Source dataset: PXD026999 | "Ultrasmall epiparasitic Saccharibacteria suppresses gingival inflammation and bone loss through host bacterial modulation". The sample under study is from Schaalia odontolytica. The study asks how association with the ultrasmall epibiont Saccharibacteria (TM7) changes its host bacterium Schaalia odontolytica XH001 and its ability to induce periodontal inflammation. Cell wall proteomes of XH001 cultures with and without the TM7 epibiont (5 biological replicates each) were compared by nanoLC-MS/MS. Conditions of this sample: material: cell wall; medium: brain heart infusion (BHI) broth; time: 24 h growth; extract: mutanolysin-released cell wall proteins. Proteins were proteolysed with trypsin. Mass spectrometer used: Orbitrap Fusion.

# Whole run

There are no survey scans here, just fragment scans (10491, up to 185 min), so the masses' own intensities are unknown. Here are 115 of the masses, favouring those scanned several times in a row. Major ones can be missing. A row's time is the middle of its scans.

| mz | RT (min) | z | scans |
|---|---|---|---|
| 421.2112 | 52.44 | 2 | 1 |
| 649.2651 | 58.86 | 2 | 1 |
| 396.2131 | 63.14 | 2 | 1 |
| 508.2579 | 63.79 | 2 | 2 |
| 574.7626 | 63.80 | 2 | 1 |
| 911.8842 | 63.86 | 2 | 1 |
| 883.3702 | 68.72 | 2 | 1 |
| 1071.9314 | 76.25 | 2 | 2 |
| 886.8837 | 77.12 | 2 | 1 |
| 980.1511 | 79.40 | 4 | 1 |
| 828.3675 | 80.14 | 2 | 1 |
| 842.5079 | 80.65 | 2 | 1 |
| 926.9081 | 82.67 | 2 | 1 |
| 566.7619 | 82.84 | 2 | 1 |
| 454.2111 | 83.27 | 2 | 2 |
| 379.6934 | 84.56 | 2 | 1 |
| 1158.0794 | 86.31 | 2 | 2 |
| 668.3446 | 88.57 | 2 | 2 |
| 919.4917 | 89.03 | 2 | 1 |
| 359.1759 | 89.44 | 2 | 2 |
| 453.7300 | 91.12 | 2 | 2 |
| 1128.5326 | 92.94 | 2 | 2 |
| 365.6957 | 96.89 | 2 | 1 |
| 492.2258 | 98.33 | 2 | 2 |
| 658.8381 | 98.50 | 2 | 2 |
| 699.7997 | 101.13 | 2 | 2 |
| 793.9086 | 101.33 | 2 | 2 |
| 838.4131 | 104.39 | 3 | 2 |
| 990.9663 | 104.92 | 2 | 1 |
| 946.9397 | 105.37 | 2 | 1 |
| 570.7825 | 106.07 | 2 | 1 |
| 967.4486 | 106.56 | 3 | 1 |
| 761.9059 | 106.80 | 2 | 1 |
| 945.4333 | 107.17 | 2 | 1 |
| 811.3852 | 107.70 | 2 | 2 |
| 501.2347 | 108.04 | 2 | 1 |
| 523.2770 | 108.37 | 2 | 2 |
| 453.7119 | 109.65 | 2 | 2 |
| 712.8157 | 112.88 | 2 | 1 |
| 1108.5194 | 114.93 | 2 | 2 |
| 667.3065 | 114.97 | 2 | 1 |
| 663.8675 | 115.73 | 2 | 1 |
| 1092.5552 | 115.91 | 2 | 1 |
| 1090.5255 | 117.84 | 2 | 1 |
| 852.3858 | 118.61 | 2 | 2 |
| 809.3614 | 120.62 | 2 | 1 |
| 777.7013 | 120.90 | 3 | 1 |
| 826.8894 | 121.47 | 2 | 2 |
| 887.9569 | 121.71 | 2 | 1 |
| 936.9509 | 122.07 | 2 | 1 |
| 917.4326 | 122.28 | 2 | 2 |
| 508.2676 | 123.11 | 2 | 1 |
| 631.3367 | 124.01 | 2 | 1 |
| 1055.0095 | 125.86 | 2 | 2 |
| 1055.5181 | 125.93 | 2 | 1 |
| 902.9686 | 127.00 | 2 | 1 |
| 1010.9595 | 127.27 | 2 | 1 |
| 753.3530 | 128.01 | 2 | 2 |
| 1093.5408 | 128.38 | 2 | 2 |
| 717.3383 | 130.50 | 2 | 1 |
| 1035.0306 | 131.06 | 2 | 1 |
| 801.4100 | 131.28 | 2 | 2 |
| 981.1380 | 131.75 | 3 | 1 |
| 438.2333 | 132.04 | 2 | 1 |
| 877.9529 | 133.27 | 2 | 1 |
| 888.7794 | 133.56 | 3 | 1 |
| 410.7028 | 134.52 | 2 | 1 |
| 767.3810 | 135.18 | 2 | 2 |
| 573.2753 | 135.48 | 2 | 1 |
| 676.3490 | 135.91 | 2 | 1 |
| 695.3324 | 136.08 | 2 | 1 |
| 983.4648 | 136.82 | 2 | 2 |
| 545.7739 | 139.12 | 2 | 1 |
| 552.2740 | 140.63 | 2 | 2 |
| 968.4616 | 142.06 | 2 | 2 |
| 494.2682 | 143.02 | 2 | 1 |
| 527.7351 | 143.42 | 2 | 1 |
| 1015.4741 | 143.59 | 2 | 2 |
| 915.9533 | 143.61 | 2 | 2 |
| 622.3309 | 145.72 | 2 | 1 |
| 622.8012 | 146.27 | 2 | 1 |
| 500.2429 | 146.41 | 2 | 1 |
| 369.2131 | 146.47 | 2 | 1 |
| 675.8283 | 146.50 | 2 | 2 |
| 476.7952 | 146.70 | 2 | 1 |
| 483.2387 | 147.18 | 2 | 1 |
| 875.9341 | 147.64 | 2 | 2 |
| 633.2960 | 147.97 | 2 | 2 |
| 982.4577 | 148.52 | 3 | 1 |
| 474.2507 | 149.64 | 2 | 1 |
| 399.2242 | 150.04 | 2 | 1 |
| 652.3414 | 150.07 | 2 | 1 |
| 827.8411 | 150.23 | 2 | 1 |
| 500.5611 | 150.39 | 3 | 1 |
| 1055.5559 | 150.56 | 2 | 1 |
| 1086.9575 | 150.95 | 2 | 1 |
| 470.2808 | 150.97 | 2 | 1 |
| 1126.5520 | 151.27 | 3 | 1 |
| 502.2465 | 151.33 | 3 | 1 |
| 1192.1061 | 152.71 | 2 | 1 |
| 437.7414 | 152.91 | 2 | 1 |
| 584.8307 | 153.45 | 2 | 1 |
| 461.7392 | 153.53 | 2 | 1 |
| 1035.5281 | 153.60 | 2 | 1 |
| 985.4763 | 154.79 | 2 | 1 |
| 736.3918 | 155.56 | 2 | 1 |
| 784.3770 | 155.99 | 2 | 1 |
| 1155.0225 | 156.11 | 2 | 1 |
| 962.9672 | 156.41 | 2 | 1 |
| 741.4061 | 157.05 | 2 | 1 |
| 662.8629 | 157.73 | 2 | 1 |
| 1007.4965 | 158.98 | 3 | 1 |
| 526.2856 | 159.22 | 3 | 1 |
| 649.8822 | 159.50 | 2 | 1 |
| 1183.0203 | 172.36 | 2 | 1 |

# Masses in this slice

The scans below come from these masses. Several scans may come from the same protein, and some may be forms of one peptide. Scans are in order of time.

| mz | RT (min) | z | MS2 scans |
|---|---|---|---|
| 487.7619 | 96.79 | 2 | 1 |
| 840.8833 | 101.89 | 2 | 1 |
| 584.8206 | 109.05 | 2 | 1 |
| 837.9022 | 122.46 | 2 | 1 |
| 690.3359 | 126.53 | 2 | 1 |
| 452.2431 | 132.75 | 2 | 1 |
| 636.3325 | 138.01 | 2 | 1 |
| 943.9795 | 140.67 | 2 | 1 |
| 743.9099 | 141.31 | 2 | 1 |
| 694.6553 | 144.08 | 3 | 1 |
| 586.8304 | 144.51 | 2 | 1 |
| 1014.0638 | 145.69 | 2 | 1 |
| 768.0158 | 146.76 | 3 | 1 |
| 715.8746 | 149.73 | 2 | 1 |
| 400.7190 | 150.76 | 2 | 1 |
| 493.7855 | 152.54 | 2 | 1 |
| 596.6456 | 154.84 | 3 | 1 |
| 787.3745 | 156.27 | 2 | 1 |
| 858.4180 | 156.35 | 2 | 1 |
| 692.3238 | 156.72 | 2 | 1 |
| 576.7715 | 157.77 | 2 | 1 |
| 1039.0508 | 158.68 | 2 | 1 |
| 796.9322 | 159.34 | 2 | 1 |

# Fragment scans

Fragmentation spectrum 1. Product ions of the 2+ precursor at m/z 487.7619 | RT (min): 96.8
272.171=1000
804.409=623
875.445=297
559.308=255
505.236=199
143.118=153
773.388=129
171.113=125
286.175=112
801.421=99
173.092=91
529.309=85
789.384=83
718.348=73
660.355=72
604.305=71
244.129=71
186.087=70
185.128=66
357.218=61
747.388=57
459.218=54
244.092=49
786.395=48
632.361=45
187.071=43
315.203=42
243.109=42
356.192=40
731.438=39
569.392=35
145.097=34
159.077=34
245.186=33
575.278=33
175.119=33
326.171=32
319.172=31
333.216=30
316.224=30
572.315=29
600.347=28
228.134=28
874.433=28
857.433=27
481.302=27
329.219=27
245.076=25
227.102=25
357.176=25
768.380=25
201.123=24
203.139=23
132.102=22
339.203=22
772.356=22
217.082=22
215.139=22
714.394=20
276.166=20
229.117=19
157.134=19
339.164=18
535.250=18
Peak annotations:
mz,ion
143.118,a2
171.113,b2
228.134,b3
315.203,y3-H2O
326.171,int. PEV
333.216,y3
559.308,y5
660.355,y6
747.388,y7
786.395,y8-H2O
804.409,y8
857.433,y9-H2O
875.445,y9
Likeliest peptide: VAGSTPEVSK
Reliability: 99%
Alternative assignments: n/a

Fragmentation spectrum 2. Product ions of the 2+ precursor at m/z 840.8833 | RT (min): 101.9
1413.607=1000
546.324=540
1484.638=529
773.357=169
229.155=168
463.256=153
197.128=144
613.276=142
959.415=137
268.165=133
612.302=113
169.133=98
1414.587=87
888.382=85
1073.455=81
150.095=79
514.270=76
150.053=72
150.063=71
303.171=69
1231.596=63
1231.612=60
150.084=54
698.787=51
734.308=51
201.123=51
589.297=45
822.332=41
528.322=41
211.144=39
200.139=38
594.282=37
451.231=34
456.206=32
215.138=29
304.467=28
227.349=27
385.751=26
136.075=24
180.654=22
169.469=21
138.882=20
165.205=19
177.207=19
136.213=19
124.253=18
Peak annotations:
mz,ion
169.133,a2
197.128,b2
268.165,b3
514.270,y5
698.787,y14-NH3(2+)
734.308,y15-NH3(2+)
773.357,y8
888.382,y9
959.415,y10
1073.455,y11
1413.607,y14
1484.638,y15
Likeliest peptide: PVAPNENADGSDNPAGR
Reliability: 90%
Alternative assignments: n/a

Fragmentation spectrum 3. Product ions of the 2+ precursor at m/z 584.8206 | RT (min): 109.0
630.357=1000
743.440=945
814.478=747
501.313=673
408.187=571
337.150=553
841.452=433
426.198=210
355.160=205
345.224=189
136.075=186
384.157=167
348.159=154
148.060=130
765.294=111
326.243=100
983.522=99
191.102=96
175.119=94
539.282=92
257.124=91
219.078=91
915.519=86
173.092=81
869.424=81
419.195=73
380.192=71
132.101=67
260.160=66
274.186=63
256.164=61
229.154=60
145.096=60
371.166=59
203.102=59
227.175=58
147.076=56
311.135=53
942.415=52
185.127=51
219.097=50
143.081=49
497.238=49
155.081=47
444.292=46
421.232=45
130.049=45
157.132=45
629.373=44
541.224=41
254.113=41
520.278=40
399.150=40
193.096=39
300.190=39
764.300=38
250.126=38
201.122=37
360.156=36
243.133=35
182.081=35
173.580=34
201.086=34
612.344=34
Peak annotations:
mz,ion
143.081,int. AA
145.096,int. AT-CO
155.081,a2
157.132,int. AL-CO
173.092,int. AT
175.119,y1
185.127,int. AL
243.133,int. LE
254.113,b3
274.186,y2
337.150,b4-H2O
345.224,y3
355.160,b4
408.187,b5-H2O
426.198,b5
444.292,y4
501.313,y5
539.282,b6
612.344,y6-H2O
630.357,y6
743.440,y7
814.478,y8
915.519,y9
Likeliest peptide: (pyro)-QAATALEGVAVR
Reliability: 99%
Alternative assignments: n/a

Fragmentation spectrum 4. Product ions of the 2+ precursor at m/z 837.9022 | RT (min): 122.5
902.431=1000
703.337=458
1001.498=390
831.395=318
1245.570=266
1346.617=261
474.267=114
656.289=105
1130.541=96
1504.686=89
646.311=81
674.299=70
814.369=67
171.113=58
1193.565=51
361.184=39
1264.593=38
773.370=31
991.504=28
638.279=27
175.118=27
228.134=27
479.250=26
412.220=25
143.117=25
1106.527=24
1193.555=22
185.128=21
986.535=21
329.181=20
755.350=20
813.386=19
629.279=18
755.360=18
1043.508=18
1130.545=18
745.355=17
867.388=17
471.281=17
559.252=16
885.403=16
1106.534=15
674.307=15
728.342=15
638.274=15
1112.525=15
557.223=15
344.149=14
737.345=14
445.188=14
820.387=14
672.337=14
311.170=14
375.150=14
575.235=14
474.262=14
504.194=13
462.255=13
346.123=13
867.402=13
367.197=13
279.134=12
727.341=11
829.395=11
Peak annotations:
mz,ion
143.117,a2
171.113,b2
175.118,y1
228.134,b3
311.170,b4-H2O
329.181,b4
346.123,int. TDE
361.184,y3
375.150,int. GTTD
412.220,b5-H2O
474.267,y4
646.311,y6
656.289,b7-H2O
674.299,b7
703.337,y7
755.360,b8-H2O
773.370,b8
813.386,y8-H2O
814.369,y8-NH3
831.395,y8
885.403,y9-NH3
902.431,y9
1001.498,y10
1112.525,y11-H2O
1130.545,y11
1245.570,y12
1346.617,y13
1504.686,y15
Likeliest peptide: VAGTTDEVAQGGDLGER
Reliability: 99%
Alternative assignments: n/a

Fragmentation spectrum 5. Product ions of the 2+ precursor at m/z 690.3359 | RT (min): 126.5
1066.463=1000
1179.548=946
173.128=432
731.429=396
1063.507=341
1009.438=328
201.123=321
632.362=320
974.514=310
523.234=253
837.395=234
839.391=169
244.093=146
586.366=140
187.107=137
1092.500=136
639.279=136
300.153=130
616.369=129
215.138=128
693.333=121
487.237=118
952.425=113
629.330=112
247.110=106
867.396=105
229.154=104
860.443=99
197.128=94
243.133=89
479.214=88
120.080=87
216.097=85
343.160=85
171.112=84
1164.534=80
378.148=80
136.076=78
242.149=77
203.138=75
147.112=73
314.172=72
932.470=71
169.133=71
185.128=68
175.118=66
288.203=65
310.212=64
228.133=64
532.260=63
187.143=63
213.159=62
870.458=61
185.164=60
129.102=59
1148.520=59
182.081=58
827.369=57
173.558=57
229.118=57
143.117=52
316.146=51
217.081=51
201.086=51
Peak annotations:
mz,ion
129.102,y1-H2O
143.117,int. LG-CO
147.112,y1
171.112,int. LG
173.128,a2
185.164,int. VL-CO
187.107,int. VS
201.123,b2
213.159,int. VL
216.097,int. GSA
228.133,int. LGG
343.160,int. LGGD
523.234,y5
693.333,y7
837.395,y9
952.425,y10
1009.438,y11
1066.463,y12
1179.548,y13
Likeliest peptide: TVLGGDGSAVSSSDK
Reliability: 99%
Alternative assignments: n/a

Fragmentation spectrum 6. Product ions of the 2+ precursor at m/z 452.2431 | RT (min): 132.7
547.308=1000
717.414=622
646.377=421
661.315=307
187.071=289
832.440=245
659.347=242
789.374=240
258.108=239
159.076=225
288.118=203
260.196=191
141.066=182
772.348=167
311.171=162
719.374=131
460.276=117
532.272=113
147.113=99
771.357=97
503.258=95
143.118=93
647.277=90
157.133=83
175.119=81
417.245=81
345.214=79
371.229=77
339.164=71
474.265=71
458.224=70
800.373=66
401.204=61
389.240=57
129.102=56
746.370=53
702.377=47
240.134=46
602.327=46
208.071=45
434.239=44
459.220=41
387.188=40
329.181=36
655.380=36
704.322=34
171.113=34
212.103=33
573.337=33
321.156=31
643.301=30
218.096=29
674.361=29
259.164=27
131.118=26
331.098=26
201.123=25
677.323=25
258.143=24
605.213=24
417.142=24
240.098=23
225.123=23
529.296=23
Peak annotations:
mz,ion
129.102,y1-H2O
143.118,int. AV-CO
147.113,y1
159.076,a2
171.113,int. AV
187.071,b2
240.098,b3-H2O
240.134,int. AVS-H2O
258.108,b3
258.143,int. AVS
260.196,y2
288.118,int. SAE
329.181,int. AVSA
339.164,b4-H2O
371.229,y3-H2O
387.188,int. VSAE
389.240,y3
401.204,int. SAEL
460.276,y4
529.296,y5-H2O
547.308,y5
646.377,y6
717.414,y7
832.440,y8
Likeliest peptide: ADAVSAELK
Reliability: 99%
Alternative assignments: n/a

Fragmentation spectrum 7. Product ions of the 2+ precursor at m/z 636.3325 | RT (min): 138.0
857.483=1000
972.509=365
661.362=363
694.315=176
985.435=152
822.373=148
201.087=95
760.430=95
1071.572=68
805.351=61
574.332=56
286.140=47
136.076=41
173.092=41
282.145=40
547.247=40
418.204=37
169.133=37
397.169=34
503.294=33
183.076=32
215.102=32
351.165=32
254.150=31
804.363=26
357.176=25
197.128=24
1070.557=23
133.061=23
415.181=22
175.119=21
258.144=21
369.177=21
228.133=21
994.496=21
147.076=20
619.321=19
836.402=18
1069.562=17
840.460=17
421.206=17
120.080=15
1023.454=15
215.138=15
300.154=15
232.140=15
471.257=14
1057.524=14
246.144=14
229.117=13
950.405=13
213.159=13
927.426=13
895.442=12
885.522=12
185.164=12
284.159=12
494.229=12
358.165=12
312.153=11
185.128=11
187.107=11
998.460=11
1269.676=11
Peak annotations:
mz,ion
169.133,int. PV-CO
173.092,a2
175.119,y1
183.076,b2-H2O
187.107,int. VS
197.128,int. PV
201.087,b2
215.102,int. VD
228.133,int. NI
258.144,int. VSA
282.145,b3-H2O
284.159,int. PVS
286.140,int. AVD
300.154,b3
312.153,int. VDP
397.169,b4-H2O
415.181,b4
494.229,b5-H2O
503.294,y4
574.332,y5
661.362,y6
760.430,y7
840.460,y8-NH3
857.483,y8
972.509,y9
1071.572,y10
Likeliest peptide: EAVDPVSATNIR
Reliability: 99%
Alternative assignments: n/a

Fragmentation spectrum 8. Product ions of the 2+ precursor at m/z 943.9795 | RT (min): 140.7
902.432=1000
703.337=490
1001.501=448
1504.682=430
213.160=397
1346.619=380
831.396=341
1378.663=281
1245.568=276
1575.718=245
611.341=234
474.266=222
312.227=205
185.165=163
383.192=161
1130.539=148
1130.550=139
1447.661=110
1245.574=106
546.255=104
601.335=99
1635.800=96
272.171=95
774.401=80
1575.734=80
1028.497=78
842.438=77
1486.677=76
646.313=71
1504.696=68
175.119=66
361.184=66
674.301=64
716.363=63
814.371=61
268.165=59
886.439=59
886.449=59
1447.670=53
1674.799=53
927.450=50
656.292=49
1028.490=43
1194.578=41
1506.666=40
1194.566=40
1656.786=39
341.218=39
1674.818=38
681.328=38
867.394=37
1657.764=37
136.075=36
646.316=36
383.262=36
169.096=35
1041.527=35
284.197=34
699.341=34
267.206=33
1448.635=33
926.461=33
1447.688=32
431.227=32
Against scan 4, the neutral mass is about 212.15 Da heavier. Recurring here: scan 4's y7, y8, y9, y10, y11, y12, y13 and y15. Moved by the same mass: scan 4's b2 to 383.262 (b4 here), b7 to 886.449 (b9 here).
Peak annotations:
mz,ion
175.119,y1
185.165,a2
213.160,b2
284.197,int. LVA
312.227,b3
341.218,int. LVAG
361.184,y3
383.262,b4
474.266,y4
646.316,y6
703.337,y7
814.371,y8-NH3
831.396,y8
886.449,b9
902.432,y9
1001.501,y10
1130.539,y11
1245.568,y12
1346.619,y13
1447.670,y14
1486.677,y15-H2O
1504.682,y15
1575.718,y16
1656.786,y17-H2O
1657.764,y17-NH3
1674.799,y17
Likeliest peptide: VLVAGTTDEVAQGGDLGER
Reliability: 99%
Alternative assignments: n/a

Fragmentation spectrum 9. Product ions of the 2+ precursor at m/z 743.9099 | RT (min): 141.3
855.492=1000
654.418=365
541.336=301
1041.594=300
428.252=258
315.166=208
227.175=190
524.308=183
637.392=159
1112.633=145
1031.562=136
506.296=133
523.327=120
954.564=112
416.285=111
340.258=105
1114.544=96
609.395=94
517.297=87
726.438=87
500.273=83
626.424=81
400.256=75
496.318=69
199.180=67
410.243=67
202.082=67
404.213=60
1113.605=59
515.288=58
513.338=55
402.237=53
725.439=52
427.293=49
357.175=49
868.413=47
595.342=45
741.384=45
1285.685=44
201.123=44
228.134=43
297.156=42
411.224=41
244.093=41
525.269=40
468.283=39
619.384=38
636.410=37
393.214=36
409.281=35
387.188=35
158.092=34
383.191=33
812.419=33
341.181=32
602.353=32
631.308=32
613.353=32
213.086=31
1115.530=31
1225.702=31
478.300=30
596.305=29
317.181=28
Peak annotations:
mz,ion
201.123,y2-NH3
244.093,b3-H2O
341.181,int. SVPG
357.175,b4-H2O
402.237,y4
428.252,y9(2+)
602.353,y6
613.353,y13(2+)
855.492,y9
954.564,y10
1041.594,y11
1112.633,y12
1225.702,y13
Likeliest peptide: SSSLASVPGVTVSPAK
Reliability: 90%
Alternative assignments: n/a

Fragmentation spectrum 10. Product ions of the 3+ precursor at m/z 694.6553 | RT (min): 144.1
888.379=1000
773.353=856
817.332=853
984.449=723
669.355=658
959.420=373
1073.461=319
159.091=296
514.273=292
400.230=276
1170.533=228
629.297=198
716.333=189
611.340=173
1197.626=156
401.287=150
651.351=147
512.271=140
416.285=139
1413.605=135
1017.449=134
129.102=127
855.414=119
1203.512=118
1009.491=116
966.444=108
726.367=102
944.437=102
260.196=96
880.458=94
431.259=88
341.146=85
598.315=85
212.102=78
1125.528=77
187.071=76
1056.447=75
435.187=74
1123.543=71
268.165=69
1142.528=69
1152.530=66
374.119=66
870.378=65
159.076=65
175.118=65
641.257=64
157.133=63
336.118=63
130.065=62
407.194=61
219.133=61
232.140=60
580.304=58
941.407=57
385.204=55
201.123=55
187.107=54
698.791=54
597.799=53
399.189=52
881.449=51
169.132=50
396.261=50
Compared with scan 2, this peptide measures about 401.19 Da heavier. Shared peaks include scan 2's y5, y8, y9, y10, y11 and y14. Moved by the same mass: scan 2's b2 to 598.315 (b6 here), b3 to 669.355 (b7 here).
Peak annotations:
mz,ion
159.076,a2
175.118,y1
187.071,b2
212.102,int. PN
232.140,y2
268.165,int. PVA
341.146,int. PNE
396.261,int. KPVA
400.230,y4
514.273,y5
580.304,b6-H2O
597.799,b12(2+)
598.315,b6
629.297,y6
641.257,int. PNENAD
651.351,b7-H2O
669.355,b7
698.791,y14-NH3(2+)
716.333,y7
773.353,y8
870.378,y9-H2O
880.458,b9
888.379,y9
941.407,y10-H2O
959.420,y10
1009.491,b10
1056.447,y11-NH3
1073.461,y11
1123.543,b11
1413.605,y14
Likeliest peptide: GESKPVAPNENADGSDNPAGR
Reliability: 99%
Alternative assignments: n/a

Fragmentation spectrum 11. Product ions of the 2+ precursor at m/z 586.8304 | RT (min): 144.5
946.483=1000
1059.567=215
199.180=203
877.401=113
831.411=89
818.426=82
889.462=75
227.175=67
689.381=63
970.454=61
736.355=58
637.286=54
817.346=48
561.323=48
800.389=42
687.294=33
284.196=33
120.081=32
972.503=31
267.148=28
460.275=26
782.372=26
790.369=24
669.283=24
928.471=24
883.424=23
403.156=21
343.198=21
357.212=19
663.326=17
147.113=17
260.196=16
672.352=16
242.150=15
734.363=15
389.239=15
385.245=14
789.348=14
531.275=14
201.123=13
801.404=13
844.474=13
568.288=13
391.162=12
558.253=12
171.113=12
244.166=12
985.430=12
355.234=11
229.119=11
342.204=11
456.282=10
Peak annotations:
mz,ion
147.113,y1
171.113,int. LG
199.180,a2
227.175,b2
242.150,int. LGA
260.196,y2
284.196,b3
355.234,b4
389.239,y3
460.275,y4
561.323,y5
672.352,y6-NH3
689.381,y6
801.404,y7-NH3
818.426,y7
889.462,y8
928.471,y9-H2O
946.483,y9
1059.567,y10
Likeliest peptide: ILGAEQTAEIK
Reliability: 99%
Alternative assignments: n/a

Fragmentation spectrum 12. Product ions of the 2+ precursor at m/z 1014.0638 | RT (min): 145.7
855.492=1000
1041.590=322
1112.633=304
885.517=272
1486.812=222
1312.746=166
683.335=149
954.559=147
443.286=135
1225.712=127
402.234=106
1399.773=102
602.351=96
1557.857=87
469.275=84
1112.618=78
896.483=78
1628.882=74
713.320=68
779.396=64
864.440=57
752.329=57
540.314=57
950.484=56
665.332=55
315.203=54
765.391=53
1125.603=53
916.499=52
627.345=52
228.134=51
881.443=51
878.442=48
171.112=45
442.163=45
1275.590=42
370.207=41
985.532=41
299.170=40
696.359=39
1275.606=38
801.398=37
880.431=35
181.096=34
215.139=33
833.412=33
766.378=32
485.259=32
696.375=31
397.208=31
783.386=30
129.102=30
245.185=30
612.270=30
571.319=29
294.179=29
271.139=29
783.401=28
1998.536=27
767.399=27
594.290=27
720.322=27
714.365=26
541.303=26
Peak annotations:
mz,ion
129.102,y1-H2O
171.112,b2
228.134,int. VQ
271.139,int. QAA
299.170,int. VQA
315.203,y3
370.207,int. VQAA
402.234,y4
469.275,b5
540.314,b6
602.351,y6
627.345,b7
696.375,b8-H2O
783.401,b9-H2O
801.398,b9
855.492,y9
896.483,b10-H2O
954.559,y10
985.532,b11
1041.590,y11
1112.633,y12
1225.712,y13
1312.746,y14
1399.773,y15
1486.812,y16
1557.857,y17
1628.882,y18
Likeliest peptide: AVVQAASSSLASVPGVTVSPAK at M+1
Reliability: 99%
Alternative assignments: n/a

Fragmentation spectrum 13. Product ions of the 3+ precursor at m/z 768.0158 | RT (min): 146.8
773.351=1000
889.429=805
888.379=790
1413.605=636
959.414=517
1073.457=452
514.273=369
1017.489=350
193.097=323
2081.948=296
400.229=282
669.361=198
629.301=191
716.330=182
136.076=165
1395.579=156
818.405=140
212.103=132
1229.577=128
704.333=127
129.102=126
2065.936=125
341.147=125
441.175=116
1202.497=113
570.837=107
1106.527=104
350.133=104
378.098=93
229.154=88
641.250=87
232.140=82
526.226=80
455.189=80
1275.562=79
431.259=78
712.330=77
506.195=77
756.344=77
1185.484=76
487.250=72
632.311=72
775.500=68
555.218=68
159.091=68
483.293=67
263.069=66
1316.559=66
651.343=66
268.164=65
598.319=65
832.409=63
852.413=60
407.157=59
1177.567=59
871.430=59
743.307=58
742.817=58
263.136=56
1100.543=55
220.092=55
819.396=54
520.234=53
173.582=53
Against scan 10, this peptide measures about 220.08 Da heavier. Shared peaks include scan 10's y5, y6, y7, y8, y9, y10, y11 and y14. Moved by the same mass: scan 10's b2 to 407.157 (b4 here), b6 to 818.405 (b8 here), b7 to 889.429 (b9 here), b9 to 1100.543 (b11 here), b10 to 1229.577 (b12 here).
Peak annotations:
mz,ion
136.076,imm Y
193.097,a2
212.103,int. PN
232.140,y2
268.164,int. PVA
341.147,int. PNE
350.133,int. YGE
400.229,y4
407.157,b4
455.189,int. PNEN
514.273,y5
526.226,int. PNENA
629.301,y6
641.250,int. PNENAD
716.330,y7
742.817,y15(2+)
756.344,b15-H2O(2+)
773.351,y8
818.405,b8
871.430,b9-H2O
888.379,y9
889.429,b9
959.414,y10
1073.457,y11
1100.543,b11
1185.484,y12-NH3
1202.497,y12
1229.577,b12
1316.559,y13
1395.579,y14-H2O
1413.605,y14
2081.948,y21
Likeliest peptide: GYGESKPVAPNENADGSDNPAGR
Reliability: 99%
Alternative assignments: n/a

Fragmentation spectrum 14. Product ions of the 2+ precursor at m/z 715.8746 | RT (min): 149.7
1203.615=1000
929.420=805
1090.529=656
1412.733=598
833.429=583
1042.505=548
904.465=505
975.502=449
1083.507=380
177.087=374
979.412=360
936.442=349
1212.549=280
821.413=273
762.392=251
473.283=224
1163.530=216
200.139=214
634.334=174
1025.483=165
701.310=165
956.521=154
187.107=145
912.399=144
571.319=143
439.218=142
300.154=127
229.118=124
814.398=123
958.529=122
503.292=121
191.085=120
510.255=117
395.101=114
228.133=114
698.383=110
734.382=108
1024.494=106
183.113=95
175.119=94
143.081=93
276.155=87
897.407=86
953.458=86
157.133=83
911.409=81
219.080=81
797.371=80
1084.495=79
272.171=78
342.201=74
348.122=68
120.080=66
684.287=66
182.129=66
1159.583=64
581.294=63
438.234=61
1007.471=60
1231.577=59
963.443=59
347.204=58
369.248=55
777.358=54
Peak annotations:
mz,ion
175.119,y1
200.139,a2
228.133,b2
300.154,int. LDA
347.204,y3
438.234,b4-H2O
439.218,b4-NH3
503.292,y5
510.255,b5-NH3
581.294,b6-NH3
634.334,y6
762.392,y7
833.429,y8
904.465,y9
975.502,y10
1090.529,y11
1203.615,y12
Likeliest peptide: QVLDAAAQMGVTAR
Reliability: 99%
Alternative assignments: n/a

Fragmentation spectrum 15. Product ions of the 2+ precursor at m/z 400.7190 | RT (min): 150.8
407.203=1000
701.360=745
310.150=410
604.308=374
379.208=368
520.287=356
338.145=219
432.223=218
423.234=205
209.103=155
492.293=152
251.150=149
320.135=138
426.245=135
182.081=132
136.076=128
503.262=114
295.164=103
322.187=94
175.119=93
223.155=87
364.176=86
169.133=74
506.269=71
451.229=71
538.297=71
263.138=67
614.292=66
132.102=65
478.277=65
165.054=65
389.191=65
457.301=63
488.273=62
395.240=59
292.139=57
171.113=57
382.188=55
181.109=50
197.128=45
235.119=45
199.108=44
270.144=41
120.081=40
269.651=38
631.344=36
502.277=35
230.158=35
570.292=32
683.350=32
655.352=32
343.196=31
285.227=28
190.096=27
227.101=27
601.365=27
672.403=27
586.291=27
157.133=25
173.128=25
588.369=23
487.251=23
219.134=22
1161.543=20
Peak annotations:
mz,ion
136.076,imm Y
169.133,a2
182.081,y1
197.128,b2
270.144,int. PTA
292.139,int. TAH-H2O
295.164,y2
310.150,int. TAH
322.187,int. AHI
407.203,int. PTAH
423.234,int. TAHI
432.223,y3
478.277,a5
503.262,y4
506.269,b5
520.287,int. PTAHI
604.308,y5
683.350,y6-H2O
701.360,y6
Likeliest peptide: VPTAHIY
Reliability: 99%
Alternative assignments: n/a

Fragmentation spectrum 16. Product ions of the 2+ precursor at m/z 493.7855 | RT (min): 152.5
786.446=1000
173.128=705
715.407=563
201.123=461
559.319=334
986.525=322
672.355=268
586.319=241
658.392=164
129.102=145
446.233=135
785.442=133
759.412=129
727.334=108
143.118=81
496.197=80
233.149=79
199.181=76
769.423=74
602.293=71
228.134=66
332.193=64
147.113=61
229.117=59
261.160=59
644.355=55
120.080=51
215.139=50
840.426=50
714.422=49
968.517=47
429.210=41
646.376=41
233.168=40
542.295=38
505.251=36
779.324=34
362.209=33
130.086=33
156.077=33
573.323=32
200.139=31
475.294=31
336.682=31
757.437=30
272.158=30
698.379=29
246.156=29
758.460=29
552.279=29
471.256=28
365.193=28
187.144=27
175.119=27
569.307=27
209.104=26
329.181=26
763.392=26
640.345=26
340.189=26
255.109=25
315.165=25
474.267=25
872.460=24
Peak annotations:
mz,ion
129.102,y1-H2O
130.086,y1-NH3
147.113,y1
173.128,a2
200.139,y2-H2O
201.123,b2
228.134,int. LN
272.158,b3
315.165,y3-NH3
329.181,b4
332.193,y3
429.210,y4-NH3
446.233,y4
542.295,y5-NH3
559.319,y5
658.392,y6
698.379,y7-NH3
715.407,y7
769.423,b8
786.446,y8
Likeliest peptide: SLAGVLNNAK
Reliability: 99%
Alternative assignments: n/a

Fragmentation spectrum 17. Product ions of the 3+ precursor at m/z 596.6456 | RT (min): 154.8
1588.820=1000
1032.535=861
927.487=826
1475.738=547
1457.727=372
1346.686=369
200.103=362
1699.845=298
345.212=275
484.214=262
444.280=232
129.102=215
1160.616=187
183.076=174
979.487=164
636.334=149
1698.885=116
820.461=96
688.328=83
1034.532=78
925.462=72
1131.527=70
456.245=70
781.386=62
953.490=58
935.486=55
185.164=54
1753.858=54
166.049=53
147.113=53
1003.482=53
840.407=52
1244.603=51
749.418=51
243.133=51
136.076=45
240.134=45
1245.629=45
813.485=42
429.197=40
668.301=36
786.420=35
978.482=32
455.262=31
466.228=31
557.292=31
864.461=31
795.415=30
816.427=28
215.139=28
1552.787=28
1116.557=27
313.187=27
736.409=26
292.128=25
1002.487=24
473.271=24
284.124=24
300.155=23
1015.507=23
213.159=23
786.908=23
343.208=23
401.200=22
Peak annotations:
mz,ion
129.102,y1-H2O
136.076,imm Y
147.113,y1
183.076,b2-NH3
200.103,b2
215.139,int. IE-CO
243.133,int. IE
284.124,int. PDA
292.128,int. YQ
300.155,int. IEG
313.187,b3
345.212,y3
429.197,int. IEGE
455.262,y4-H2O
456.245,y4-NH3
473.271,y4
636.334,y5
688.328,int. PDAIYQ
749.418,y6
820.461,y7
935.486,y8
1015.507,y9-NH3
1032.535,y9
1346.686,y12
1457.727,y13-H2O
1475.738,y13
1588.820,y14
1699.845,y15-NH3
Likeliest peptide: AQIEGEKPDAIYQPTK
Reliability: 99%
Alternative assignments: n/a

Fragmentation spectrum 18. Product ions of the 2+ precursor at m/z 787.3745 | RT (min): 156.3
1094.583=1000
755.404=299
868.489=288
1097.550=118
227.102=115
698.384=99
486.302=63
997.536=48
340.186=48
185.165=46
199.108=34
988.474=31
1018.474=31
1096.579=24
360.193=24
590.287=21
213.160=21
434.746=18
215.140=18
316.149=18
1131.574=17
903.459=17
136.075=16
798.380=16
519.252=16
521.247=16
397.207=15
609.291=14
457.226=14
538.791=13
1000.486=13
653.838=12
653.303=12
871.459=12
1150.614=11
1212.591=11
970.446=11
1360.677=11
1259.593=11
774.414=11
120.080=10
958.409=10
Peak annotations:
mz,ion
519.252,y4
590.287,y5
774.414,y7
903.459,y8
1000.486,y9-H2O
1018.474,y9
1131.574,y10
Likeliest peptide: EAAGNLDEAIAGWEK
Reliability: 85%
Alternative assignments: none of these (15%)

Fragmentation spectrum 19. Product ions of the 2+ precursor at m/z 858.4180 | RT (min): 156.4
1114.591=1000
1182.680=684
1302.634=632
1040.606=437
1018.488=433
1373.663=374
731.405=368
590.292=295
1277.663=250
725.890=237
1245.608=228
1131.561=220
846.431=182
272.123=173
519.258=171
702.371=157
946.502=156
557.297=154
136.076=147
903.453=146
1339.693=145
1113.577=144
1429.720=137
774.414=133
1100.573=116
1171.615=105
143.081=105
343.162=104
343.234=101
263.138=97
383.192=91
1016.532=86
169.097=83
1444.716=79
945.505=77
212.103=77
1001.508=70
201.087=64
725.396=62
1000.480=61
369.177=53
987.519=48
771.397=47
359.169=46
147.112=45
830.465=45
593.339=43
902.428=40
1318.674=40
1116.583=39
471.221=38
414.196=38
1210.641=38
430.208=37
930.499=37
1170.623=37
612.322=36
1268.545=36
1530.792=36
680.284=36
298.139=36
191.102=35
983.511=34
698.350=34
Against scan 18, the neutral mass is about 142.09 Da heavier. The peaks in common include that scan's y4, y5, y7, y8, y9 and y10.
Peak annotations:
mz,ion
143.081,b2
147.112,y1
272.123,b3
343.162,b4
414.196,b5
471.221,b6
519.258,y4
590.292,y5
698.350,b8
774.414,y7
903.453,y8
1000.480,y9-H2O
1018.488,y9
1113.577,y10-H2O
1131.561,y10
1245.608,y11
1302.634,y12
1373.663,y13
1444.716,y14
Likeliest peptide: AAEAAGNLDEAIAGWEK
Reliability: 99%
Alternative assignments: n/a

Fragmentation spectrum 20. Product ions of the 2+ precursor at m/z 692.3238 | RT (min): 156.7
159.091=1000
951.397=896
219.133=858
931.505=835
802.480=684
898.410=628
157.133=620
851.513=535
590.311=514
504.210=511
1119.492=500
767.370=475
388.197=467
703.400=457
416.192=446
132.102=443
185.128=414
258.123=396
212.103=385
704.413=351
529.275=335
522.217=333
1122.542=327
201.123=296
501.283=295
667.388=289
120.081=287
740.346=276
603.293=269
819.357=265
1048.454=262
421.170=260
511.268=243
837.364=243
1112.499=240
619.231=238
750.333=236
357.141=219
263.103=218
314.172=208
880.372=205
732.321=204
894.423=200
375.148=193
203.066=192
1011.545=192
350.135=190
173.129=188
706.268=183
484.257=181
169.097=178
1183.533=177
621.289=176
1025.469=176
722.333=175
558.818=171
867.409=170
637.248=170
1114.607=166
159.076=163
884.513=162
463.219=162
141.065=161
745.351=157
Peak annotations:
mz,ion
120.081,imm F
132.102,y1
141.065,b2-H2O
159.076,b2
159.091,imm W
201.123,y2-H2O
212.103,b3-H2O
219.133,y2
350.135,int. FDS
375.148,int. DTGT
388.197,a4
416.192,b4
421.170,int. GTFD
463.219,y4-H2O
501.283,a5
511.268,b5-H2O
529.275,b5
621.289,y6-H2O
722.333,y7-H2O
740.346,y7
745.351,b7
837.364,y8-H2O
Likeliest peptide: GTAWLDTGTFDSL
Reliability: 99%
Alternative assignments: n/a

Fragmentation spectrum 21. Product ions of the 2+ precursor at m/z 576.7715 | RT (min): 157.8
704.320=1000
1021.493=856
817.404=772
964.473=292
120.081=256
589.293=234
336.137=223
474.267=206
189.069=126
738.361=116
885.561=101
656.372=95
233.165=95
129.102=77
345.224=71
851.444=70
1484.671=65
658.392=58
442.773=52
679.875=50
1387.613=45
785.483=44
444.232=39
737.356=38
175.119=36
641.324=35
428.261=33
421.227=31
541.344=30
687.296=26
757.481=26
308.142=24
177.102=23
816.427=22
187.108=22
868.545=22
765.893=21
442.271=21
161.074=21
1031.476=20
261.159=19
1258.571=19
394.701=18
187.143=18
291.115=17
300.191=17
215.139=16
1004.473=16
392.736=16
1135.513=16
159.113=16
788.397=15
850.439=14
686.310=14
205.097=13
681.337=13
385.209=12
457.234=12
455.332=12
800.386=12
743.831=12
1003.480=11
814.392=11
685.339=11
Peak annotations:
mz,ion
120.081,imm F
161.074,a2
175.119,y1
177.102,int. GF-CO
189.069,b2
205.097,int. GF
233.165,int. FI-CO
261.159,int. FI
308.142,a3
336.137,b3
345.224,y3
474.267,y4
589.293,y5
686.310,y6-H2O
687.296,y6-NH3
704.320,y6
800.386,y7-NH3
817.404,y7
964.473,y8
1003.480,y9-H2O
1004.473,y9-NH3
1021.493,y9
Likeliest peptide: MGFIDDEGLR
Reliability: 99%
Alternative assignments: n/a

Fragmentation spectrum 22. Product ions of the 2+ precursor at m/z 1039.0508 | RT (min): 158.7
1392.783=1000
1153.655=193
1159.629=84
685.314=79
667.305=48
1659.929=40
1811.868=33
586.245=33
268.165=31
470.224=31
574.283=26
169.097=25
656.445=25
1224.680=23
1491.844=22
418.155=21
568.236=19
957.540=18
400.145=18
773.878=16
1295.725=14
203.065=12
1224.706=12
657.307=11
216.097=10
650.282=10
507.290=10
Peak annotations:
mz,ion
169.097,int. PA
203.065,b2
216.097,int. SQ
268.165,int. PAV
400.145,b4-H2O
418.155,b4
507.290,int. PAVPAA
568.236,b6-H2O
586.245,b6
656.445,y6
667.305,b7-H2O
685.314,b7
957.540,y9
1153.655,y11
1295.725,y13
1392.783,y14
1491.844,y15
1659.929,y17
Likeliest peptide: SDSQPAVPAAPVGEDIALAIR
Reliability: 90%
Alternative assignments: n/a

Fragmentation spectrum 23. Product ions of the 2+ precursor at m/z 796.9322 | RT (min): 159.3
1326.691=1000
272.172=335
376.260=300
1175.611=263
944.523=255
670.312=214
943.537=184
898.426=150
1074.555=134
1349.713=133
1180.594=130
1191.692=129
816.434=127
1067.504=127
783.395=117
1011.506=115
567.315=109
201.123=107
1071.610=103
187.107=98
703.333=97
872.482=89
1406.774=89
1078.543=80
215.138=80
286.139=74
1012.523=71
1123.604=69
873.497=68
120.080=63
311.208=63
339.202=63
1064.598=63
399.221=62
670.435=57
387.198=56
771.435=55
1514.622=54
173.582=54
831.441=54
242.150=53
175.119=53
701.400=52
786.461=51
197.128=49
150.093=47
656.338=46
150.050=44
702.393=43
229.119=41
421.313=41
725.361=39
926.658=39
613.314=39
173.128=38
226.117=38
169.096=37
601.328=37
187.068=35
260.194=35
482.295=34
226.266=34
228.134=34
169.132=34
Peak annotations:
mz,ion
175.119,y1
286.139,b3-H2O
387.198,y3
399.221,b4-H2O
601.328,y5
771.435,y7
872.482,y8
1074.555,y10
1175.611,y11
Likeliest peptide: TTTLTMATGLLTPDR at M+1
Reliability: 90%
Alternative assignments: n/a

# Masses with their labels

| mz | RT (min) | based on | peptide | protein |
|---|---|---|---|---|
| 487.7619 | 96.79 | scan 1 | VAGSTPEVSK | Thioredoxin (A0A0V8RST4) |
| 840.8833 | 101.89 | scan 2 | PVAPNENADGSDNPAGR | Cell envelope biogenesis protein OmpA (A0A0V8RZM8) |
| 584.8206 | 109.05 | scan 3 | (pyro)-QAATALEGVAVR | ilvA |
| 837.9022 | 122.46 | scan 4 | VAGTTDEVAQGGDLGER | ABC transporter (A0A0V8RT26) |
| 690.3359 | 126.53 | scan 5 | TVLGGDGSAVSSSDK | Cell envelope biogenesis protein OmpA (A0A0V8RZM8) |
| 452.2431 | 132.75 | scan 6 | ADAVSAELK | Cell envelope biogenesis protein OmpA (A0A0V8RZM8) |
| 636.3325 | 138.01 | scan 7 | EAVDPVSATNIR | ABC transporter (A0A0V8RT26) |
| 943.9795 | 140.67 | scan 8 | VLVAGTTDEVAQGGDLGER | ABC transporter (A0A0V8RT26) |
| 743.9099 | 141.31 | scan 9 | SSSLASVPGVTVSPAK | Cell envelope biogenesis protein OmpA (A0A0V8RZM8) |
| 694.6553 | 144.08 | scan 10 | GESKPVAPNENADGSDNPAGR | Cell envelope biogenesis protein OmpA (A0A0V8RZM8) |
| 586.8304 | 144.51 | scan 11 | ILGAEQTAEIK | FAD-dependent oxidoreductase (A0A857A6R3) |
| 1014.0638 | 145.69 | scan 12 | AVVQAASSSLASVPGVTVSPAK at M+1 | Cell envelope biogenesis protein OmpA (A0A0V8RZM8) |
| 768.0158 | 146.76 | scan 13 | GYGESKPVAPNENADGSDNPAGR | Cell envelope biogenesis protein OmpA (A0A0V8RZM8) |
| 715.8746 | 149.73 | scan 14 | QVLDAAAQMGVTAR | Thioredoxin (A0A0V8RST4) |
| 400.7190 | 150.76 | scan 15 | VPTAHIY | Cell envelope biogenesis protein OmpA (A0A0V8RZM8) |
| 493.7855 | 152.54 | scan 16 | SLAGVLNNAK | Cell envelope biogenesis protein OmpA (A0A0V8RZM8) |
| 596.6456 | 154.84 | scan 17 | AQIEGEKPDAIYQPTK | FAD-dependent oxidoreductase (A0A857A6R3) |
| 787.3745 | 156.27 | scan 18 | EAAGNLDEAIAGWEK | Thioredoxin (A0A0V8RST4) |
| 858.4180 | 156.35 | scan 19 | AAEAAGNLDEAIAGWEK | Thioredoxin (A0A0V8RST4) |
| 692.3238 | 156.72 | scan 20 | GTAWLDTGTFDSL | rfbA |
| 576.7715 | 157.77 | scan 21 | MGFIDDEGLR | rfbA |
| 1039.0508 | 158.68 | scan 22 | SDSQPAVPAAPVGEDIALAIR | ABC transporter (A0A0V8RT26) |
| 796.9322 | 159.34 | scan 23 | TTTLTMATGLLTPDR at M+1 | ABC transporter (A0A0V8RT26) |

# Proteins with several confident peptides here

- Scans 1, 14, 18 and 19: 4 peptides of Thioredoxin (APY09_06690, A0A0V8RST4). These scans cover residues 139-152, 173-189 and 267-276 of its 286 residues.
- Scans 2, 5, 6, 9, 10, 12, 13, 15 and 16: 9 peptides of Cell envelope biogenesis protein OmpA (APY09_03835, A0A0V8RZM8). These scans cover residues 86-107, 118-132, 312-328, 348-356 and 368-390 of its 403 residues.
- Scans 4, 7, 8, 22 and 23: 5 peptides of ABC transporter (APY09_06760, A0A0V8RT26). These scans cover residues 2-22, 58-72, 178-189 and 227-245 of its 264 residues.
- Scans 11 and 17: 2 peptides of FAD-dependent oxidoreductase (FOC40_06345, A0A857A6R3). These scans cover residues 299-314 and 339-349 of its 365 residues.
- Scans 20 and 21: 2 peptides of Glucose-1-phosphate thymidylyltransferase (rfbA, A0A0V8RXX1). These scans cover residues 217-229 and 257-266 of its 290 residues.